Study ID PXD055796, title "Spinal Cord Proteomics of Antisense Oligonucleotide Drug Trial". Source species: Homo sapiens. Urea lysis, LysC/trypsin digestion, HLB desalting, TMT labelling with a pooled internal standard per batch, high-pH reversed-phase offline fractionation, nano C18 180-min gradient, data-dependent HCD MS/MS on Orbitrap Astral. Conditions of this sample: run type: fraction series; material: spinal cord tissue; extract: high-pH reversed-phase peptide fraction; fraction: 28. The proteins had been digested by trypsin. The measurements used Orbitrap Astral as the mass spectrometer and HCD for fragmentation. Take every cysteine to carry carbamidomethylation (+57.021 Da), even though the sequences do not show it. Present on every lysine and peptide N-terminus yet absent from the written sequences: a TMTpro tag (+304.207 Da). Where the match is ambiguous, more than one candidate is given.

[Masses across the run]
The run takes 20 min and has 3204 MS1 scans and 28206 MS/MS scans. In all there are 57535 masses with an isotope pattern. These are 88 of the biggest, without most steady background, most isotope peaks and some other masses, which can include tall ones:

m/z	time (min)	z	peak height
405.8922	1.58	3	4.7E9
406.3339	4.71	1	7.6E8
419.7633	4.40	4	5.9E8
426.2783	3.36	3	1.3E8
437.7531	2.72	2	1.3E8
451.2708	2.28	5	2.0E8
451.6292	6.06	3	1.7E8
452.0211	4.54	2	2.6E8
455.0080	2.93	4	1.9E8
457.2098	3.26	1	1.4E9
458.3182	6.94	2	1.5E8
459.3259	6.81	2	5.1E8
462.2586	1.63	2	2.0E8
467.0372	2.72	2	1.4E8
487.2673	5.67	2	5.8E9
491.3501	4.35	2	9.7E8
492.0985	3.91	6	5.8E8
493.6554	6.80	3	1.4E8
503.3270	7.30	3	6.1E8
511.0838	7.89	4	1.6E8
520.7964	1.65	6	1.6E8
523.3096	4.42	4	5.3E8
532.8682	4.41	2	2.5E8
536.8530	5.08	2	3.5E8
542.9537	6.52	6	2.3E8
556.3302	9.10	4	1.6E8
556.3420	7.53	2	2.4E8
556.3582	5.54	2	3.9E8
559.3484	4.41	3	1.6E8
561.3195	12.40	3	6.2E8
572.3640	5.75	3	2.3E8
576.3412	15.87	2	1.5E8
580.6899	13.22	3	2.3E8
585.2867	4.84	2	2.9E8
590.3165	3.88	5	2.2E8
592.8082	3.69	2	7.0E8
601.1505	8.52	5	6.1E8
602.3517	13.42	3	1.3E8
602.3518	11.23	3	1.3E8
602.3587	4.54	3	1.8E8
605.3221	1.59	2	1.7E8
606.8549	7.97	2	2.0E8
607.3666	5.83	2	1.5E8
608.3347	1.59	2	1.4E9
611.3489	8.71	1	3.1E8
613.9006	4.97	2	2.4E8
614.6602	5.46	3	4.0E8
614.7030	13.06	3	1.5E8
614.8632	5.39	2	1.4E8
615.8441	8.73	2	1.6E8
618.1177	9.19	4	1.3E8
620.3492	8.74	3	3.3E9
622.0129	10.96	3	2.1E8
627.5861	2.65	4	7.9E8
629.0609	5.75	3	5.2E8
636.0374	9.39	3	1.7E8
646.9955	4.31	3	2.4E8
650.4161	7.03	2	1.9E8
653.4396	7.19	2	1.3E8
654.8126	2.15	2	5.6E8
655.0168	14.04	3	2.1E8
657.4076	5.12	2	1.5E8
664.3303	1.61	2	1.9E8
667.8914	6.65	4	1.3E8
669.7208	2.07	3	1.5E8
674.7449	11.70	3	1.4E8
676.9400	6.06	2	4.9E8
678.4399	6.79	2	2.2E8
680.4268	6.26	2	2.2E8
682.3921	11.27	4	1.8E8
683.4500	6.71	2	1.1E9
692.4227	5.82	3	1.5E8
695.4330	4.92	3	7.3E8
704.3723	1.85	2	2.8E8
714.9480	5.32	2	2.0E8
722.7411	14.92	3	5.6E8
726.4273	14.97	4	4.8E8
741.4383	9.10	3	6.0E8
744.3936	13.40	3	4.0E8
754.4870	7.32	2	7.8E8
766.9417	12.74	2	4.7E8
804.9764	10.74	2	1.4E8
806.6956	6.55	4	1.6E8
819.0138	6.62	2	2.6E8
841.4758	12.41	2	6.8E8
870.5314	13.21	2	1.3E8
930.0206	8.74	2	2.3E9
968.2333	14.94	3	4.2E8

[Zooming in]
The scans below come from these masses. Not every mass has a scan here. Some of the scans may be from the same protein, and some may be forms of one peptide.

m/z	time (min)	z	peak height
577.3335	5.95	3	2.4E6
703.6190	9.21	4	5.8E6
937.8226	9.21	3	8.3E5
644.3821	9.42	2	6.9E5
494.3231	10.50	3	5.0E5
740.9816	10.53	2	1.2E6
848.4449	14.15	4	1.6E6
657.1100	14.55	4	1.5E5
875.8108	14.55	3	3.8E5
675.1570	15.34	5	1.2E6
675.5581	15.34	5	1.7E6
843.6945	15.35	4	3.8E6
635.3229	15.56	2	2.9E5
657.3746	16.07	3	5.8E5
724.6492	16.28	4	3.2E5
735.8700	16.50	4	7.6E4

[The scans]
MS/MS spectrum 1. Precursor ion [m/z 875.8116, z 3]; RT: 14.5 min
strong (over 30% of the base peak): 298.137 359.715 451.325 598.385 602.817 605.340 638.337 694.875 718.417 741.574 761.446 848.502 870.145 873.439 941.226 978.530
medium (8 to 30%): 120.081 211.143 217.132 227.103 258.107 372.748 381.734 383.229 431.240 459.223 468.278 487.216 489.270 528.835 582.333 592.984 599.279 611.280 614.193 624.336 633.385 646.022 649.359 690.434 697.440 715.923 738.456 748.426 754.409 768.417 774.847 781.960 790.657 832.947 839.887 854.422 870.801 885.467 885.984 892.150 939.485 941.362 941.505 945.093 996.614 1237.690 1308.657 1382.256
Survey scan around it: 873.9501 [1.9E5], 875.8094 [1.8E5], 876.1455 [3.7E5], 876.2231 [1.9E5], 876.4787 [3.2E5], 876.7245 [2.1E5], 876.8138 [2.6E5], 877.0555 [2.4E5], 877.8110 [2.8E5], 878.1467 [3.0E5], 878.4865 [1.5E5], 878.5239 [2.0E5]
Potential peptides:
1) YHLPYPEAIFEISYFK (prob. 0.99)
Interpreted peaks:
imm. F: 120.08
internal LP: 211.14
internal PE: 227.10
internal PEA: 298.14
b3++: 359.72
y1: 451.33
b1: 468.28
internal PYPE: 487.22
y2: 598.39
b7++: 602.82
b2: 605.34
b8++: 638.34
a3: 690.43
b9++: 694.88
b3: 718.42
y3: 761.45
b10++: 768.42
b11++: 832.95
prec-NH3+++: 870.15
b5: 978.53
y7: 1237.69

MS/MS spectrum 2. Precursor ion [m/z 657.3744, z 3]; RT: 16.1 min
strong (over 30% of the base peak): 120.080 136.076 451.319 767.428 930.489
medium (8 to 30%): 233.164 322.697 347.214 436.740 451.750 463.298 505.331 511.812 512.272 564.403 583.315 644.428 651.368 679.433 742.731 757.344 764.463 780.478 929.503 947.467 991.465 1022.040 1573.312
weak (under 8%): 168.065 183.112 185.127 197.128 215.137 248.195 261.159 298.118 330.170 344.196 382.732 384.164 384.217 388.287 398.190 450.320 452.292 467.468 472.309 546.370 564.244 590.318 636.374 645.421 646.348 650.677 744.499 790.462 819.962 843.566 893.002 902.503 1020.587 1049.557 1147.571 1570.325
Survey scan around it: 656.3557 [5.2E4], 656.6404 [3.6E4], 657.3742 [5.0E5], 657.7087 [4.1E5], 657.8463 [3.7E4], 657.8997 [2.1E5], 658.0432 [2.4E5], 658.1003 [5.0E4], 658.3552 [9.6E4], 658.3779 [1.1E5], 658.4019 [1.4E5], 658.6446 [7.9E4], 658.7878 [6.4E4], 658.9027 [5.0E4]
Potential peptides:
1) SLFDYFLTDLK (prob. 0.99)
Interpreted peaks:
imm. F: 120.08
imm. Y: 136.08
internal LT-H2O: 197.13
internal LT: 215.14
internal LF-CO: 233.16
internal LF: 261.16
y1: 451.32
b2: 505.33
y6-H2O++: 511.81
y2: 564.40
prec-H2O+++: 651.37
y3: 679.43
b4: 767.43
y4: 780.48
b5: 930.49

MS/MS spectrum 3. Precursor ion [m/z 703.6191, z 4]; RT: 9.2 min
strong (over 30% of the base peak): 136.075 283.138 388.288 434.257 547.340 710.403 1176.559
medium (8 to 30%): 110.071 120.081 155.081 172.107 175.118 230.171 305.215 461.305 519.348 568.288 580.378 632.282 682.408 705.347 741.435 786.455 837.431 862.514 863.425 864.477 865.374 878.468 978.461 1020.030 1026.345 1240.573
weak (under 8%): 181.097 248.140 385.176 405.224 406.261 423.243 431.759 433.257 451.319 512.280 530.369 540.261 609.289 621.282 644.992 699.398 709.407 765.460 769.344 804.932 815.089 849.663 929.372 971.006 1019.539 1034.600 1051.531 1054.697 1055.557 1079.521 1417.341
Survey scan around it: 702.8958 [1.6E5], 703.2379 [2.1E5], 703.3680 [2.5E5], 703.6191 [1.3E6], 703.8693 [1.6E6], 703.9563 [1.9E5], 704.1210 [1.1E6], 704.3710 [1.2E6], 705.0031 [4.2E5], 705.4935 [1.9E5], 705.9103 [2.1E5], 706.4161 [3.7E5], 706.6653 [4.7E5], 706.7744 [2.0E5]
Potential peptides:
1) ELYPGQFKPTICHYFM[+15.9949]R (prob. 0.99)
Interpreted peaks:
imm. H: 110.07
imm. F: 120.08
imm. Y: 136.08
internal PG: 155.08
y1: 175.12
internal PGQ: 283.14
intact tag: 305.22
y5++: 385.18
y3-CH4SO: 405.22
a1: 406.26
b1: 434.26
a2: 519.35
b2: 547.34
y4-CH4SO: 568.29
internal FK: 580.38
y4: 632.28
a3: 682.41
y5-CH4SO: 705.35
b3: 710.40
internal GQFK: 765.46
y5: 769.34
b8++: 786.46
internal PGQFK: 862.51
b5: 864.48
y6-CH4SO: 865.37
y6: 929.37
y7-CH4SO: 978.46
y14-CH4SO++: 1019.54
y14++: 1051.53
y9-CH4SO: 1176.56
y9: 1240.57

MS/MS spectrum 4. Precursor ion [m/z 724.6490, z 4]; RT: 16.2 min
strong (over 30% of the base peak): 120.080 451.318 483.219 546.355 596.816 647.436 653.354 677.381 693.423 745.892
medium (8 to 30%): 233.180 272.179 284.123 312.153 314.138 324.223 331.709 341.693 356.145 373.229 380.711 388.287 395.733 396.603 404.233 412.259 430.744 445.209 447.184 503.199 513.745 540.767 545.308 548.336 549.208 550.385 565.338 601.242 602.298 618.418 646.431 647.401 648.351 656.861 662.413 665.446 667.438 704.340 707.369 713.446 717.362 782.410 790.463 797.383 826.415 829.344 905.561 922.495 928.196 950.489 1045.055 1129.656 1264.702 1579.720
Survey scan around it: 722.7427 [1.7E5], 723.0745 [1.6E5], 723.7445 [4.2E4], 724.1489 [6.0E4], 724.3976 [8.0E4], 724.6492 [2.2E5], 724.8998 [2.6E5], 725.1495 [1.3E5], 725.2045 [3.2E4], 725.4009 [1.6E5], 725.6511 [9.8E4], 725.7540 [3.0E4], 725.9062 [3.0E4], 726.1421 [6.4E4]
Potential peptides:
1) DGTVLCELINALYPEGQAPVK (prob. 0.90)
Interpreted peaks:
internal PEG: 284.12
y3++: 324.22
internal YPEG: 447.18
y1: 451.32
internal PEGQA: 483.22
y2: 550.39
y8++: 565.34
y3: 647.44
b4: 677.38
b5: 790.46
a6: 922.50
b6: 950.49
y16-NH3++: 1045.06
y8: 1129.66

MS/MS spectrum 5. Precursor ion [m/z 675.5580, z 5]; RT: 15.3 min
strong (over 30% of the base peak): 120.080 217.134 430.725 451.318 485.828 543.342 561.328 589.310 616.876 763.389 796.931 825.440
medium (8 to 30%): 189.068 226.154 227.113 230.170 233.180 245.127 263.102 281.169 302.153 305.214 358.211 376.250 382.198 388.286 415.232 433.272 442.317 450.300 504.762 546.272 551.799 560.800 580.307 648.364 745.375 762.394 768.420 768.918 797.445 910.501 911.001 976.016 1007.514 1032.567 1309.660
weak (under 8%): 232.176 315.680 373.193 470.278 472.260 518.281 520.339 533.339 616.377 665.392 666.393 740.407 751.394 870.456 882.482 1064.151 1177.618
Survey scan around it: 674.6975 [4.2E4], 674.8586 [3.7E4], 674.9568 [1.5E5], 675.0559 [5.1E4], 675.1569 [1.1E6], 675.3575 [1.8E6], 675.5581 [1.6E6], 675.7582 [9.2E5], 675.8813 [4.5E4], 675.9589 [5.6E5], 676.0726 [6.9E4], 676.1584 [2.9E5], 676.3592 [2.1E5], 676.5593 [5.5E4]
Potential peptides:
1) AGQSDPFLGMIMGLGGGMDFDSKK at M+2 (prob. 0.99)
Interpreted peaks:
imm. F: 120.08
internal GM: 189.07
internal PF-CO: 217.13
internal PF: 245.13
internal DF: 263.10
internal LGM: 302.15
intact tag: 305.21
internal PFL: 358.21
b1: 376.25
internal PFLG: 415.23
b2: 433.27
y2++: 442.32
y1: 451.32
y3++: 485.83
internal SK: 520.34
a3: 533.34
y4++: 543.34
internal PFLGM: 546.27
b3: 561.33
y5++: 616.88
b4: 648.36
y6-H2O++: 665.39
b5-H2O: 745.38
y16+++: 751.39
b5: 763.39
y8++: 768.42
y8++ isotope: 768.92
y9++: 796.93
y10++: 825.44
y19+++: 870.46
y12++: 910.50
y12++ isotope: 911.00
y13++: 976.02
b7: 1007.51
y14++: 1032.57
b9: 1177.62

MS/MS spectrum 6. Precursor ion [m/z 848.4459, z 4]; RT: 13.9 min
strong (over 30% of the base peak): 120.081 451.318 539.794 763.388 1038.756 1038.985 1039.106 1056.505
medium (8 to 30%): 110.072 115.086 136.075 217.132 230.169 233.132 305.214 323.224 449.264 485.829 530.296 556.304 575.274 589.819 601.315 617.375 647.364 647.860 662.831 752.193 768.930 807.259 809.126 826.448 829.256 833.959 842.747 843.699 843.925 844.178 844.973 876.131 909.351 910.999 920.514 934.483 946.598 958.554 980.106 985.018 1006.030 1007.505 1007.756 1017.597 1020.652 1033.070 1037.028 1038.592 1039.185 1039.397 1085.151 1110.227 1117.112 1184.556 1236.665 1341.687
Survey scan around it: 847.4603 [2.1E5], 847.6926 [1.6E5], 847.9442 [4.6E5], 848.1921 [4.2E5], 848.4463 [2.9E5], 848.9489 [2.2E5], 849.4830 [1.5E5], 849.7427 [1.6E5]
Potential peptides:
1) AGQSDPFLGM[+15.9949]IMGLGGGMDFDSKK at M+3 (prob. 0.45)
2) AGQSDPFLGMIMGLGGGM[+15.9949]DFDSKK at M+3 (prob. 0.10)
3) AGQSDPFLGMIM[+15.9949]GLGGGMDFDSKK at M+3 (prob. 0.05)
Interpreted peaks for the first candidate:
imm. F: 120.08
intact tag: 305.21
y1: 451.32
y3++: 485.83
b5: 763.39
b7: 1007.51

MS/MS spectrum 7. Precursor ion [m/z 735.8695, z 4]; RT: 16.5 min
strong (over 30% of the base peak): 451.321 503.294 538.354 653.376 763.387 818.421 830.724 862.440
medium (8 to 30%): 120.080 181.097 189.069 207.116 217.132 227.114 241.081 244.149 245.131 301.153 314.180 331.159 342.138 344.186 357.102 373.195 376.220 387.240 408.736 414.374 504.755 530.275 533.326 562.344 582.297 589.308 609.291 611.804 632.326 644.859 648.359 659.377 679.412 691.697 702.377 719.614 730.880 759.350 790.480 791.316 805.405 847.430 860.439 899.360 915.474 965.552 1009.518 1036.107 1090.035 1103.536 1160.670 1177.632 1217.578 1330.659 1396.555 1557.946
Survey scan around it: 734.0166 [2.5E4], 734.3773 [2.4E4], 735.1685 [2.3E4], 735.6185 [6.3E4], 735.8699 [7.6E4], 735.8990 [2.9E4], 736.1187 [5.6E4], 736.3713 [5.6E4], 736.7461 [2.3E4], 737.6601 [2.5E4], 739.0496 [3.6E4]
Potential peptides:
1) AGQSDPFLGMIMGLGGGMDFDSK at M+1 (prob. 0.99)
Interpreted peaks:
imm. F: 120.08
y1: 451.32
y2: 538.35
y9++: 609.29
b4: 648.36
y3: 653.38
b5: 763.39
b6: 860.44
y5: 915.47
y7: 1103.54
b9: 1177.63
y9: 1217.58
y10: 1330.66

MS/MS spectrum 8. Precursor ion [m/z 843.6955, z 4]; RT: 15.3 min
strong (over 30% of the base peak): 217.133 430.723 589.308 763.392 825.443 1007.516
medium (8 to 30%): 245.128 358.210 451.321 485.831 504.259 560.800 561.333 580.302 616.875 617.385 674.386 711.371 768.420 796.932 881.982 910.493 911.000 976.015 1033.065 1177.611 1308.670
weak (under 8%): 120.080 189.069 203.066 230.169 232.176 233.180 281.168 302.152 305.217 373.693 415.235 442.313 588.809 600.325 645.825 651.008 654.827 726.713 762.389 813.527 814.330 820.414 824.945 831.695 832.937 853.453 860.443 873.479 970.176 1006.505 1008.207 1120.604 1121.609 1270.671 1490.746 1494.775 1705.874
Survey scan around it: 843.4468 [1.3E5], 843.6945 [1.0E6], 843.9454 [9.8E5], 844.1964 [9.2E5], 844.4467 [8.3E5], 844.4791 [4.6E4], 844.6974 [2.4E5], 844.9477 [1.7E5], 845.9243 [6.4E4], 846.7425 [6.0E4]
Potential peptides:
1) AGQSDPFLGMIMGLGGGMDFDSKK (prob. 0.99)
Interpreted peaks:
imm. F: 120.08
internal GM: 189.07
internal SD: 203.07
internal PF-CO: 217.13
internal PF: 245.13
internal LGM: 302.15
internal PFL: 358.21
internal PFLG: 415.24
y2++: 442.31
y1: 451.32
y3++: 485.83
b3: 561.33
y5++: 616.88
y13+++: 651.01
y6++: 674.39
b5: 763.39
y8++: 768.42
y9++: 796.93
y10++: 825.44
b6: 860.44
y11-NH3++: 873.48
y11++: 881.98
y12++: 910.49
y12++ isotope: 911.00
y13++: 976.02
b7: 1007.52
b8: 1120.60
b8 isotope: 1121.61
b9: 1177.61
b10: 1308.67
b14-NH3: 1705.87

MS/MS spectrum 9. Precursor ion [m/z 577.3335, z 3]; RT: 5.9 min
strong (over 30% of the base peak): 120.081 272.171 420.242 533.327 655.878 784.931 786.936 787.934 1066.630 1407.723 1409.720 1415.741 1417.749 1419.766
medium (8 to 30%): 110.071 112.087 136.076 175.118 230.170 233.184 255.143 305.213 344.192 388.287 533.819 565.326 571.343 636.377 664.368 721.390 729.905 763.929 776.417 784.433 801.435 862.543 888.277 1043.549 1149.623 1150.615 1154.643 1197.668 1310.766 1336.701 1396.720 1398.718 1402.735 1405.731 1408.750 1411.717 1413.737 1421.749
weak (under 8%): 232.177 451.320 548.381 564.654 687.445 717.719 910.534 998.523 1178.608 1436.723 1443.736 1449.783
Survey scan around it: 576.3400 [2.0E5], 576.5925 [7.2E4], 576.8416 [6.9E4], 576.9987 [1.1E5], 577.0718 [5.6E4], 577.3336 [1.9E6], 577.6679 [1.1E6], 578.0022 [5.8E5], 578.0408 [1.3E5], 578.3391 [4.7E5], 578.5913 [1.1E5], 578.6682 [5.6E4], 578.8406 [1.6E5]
Potential peptides:
1) DLMGFGTKPR (prob. 0.99)
Interpreted peaks:
imm. R-NH3: 112.09
imm. F: 120.08
y1: 175.12
y2-NH3: 255.14
y2: 272.17
intact tag: 305.21
b1: 420.24
b2: 533.33
y7++: 533.82
a3: 636.38
y9++: 655.88
b3: 664.37
y3-NH3: 687.45
b4: 721.39
b8++: 729.91
y5: 862.54
y7: 1066.63
y8: 1197.67
y9: 1310.77

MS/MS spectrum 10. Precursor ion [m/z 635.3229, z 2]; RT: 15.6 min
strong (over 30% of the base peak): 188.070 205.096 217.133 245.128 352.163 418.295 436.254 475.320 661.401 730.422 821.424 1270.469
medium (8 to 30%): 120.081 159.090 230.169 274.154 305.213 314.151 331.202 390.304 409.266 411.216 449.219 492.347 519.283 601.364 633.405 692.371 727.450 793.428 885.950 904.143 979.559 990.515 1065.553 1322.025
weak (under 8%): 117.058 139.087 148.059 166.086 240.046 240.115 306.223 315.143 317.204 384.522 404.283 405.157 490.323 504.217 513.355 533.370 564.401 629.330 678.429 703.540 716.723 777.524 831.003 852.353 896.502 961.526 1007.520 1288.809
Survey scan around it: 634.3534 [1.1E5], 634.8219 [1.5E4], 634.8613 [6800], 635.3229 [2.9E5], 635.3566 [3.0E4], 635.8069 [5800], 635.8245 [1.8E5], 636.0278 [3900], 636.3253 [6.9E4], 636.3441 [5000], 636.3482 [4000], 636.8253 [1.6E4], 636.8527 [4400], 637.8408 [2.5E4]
Potential peptides:
1) IGWCPFW (prob. 0.99)
Interpreted peaks:
imm. F: 120.08
imm. W: 159.09
y1: 205.10
internal PF-CO: 217.13
internal PF: 245.13
intact tag: 305.21
y2: 352.16
a1: 390.30
internal CPF: 405.16
b1: 418.30
y3: 449.22
b2: 475.32
a3: 633.41
b3: 661.40
b4: 821.42
y6: 852.35
b6: 1065.55

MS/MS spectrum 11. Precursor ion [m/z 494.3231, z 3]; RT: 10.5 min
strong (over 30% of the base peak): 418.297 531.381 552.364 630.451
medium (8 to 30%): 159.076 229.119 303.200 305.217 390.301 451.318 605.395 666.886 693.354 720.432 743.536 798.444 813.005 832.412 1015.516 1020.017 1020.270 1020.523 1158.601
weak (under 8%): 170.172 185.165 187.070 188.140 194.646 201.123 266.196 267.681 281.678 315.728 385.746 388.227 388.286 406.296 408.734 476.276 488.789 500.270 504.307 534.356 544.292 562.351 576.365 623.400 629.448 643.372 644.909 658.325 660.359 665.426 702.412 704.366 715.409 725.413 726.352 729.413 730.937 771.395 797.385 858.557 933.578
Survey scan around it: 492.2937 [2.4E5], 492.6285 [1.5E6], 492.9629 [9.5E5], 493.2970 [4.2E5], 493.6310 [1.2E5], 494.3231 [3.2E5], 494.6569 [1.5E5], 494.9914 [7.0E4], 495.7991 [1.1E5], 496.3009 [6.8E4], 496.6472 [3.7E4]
Potential peptides:
1) LLVLDATK (prob. 0.99)
Interpreted peaks:
internal DA-CO: 159.08
internal DA: 187.07
internal LD-CO: 201.12
internal LD: 229.12
y2-H2O++: 267.68
y3-H2O++: 303.20
a1: 390.30
b1: 418.30
y1: 451.32
b2: 531.38
y2-H2O: 534.36
y2: 552.36
y3-H2O: 605.40
y3: 623.40
b3: 630.45
y4-H2O: 720.43
b4: 743.54
b5: 858.56

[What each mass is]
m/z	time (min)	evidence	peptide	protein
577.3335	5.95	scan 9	DLMGFGTKPR	MTOR
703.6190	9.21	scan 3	ELYPGQFKPTICHYFM[+15.9949]R	SIRT2
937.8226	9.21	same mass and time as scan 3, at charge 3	ELYPGQFKPTICHYFM[+15.9949]R	SIRT2
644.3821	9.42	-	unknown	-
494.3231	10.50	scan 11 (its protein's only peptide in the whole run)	LLVLDATK	PDPK1 (or a close relative) (rests on one peptide)
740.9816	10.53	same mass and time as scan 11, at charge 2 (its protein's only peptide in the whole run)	LLVLDATK	PDPK1 (or a close relative) (rests on one peptide)
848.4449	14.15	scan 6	AGQSDPFLGM[+15.9949]IMGLGGGMDFDSKK at M+3 (only a guess)	SIRT2, if the peptide is right
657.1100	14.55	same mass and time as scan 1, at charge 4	YHLPYPEAIFEISYFK	SIRT2
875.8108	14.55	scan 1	YHLPYPEAIFEISYFK	SIRT2
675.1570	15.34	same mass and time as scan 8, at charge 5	AGQSDPFLGMIMGLGGGMDFDSKK	SIRT2
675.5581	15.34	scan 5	AGQSDPFLGMIMGLGGGMDFDSKK at M+2	SIRT2
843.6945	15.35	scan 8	AGQSDPFLGMIMGLGGGMDFDSKK	SIRT2
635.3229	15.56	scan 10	IGWCPFW	MTOR
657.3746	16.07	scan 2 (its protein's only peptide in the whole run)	SLFDYFLTDLK	TIGAR (rests on one peptide)
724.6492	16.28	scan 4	DGTVLCELINALYPEGQAPVK	TAGLN2
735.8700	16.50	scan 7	AGQSDPFLGMIMGLGGGMDFDSK at M+1	SIRT2

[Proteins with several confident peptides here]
- Scans 1, 3, 5, 7 and 8: 4 peptides of NAD-dependent protein deacetylase sirtuin-2 (SIRT2, Q8IXJ6). These scans cover residues 110-125, 137-153 and 290-313 of its 389 residues. Scan 6 may belong here too.
- Scans 9 and 10: 2 peptides of Serine/threonine-protein kinase mTOR (MTOR, P42345). These scans cover residues 302-311 and 2543-2549 of its 2549 residues.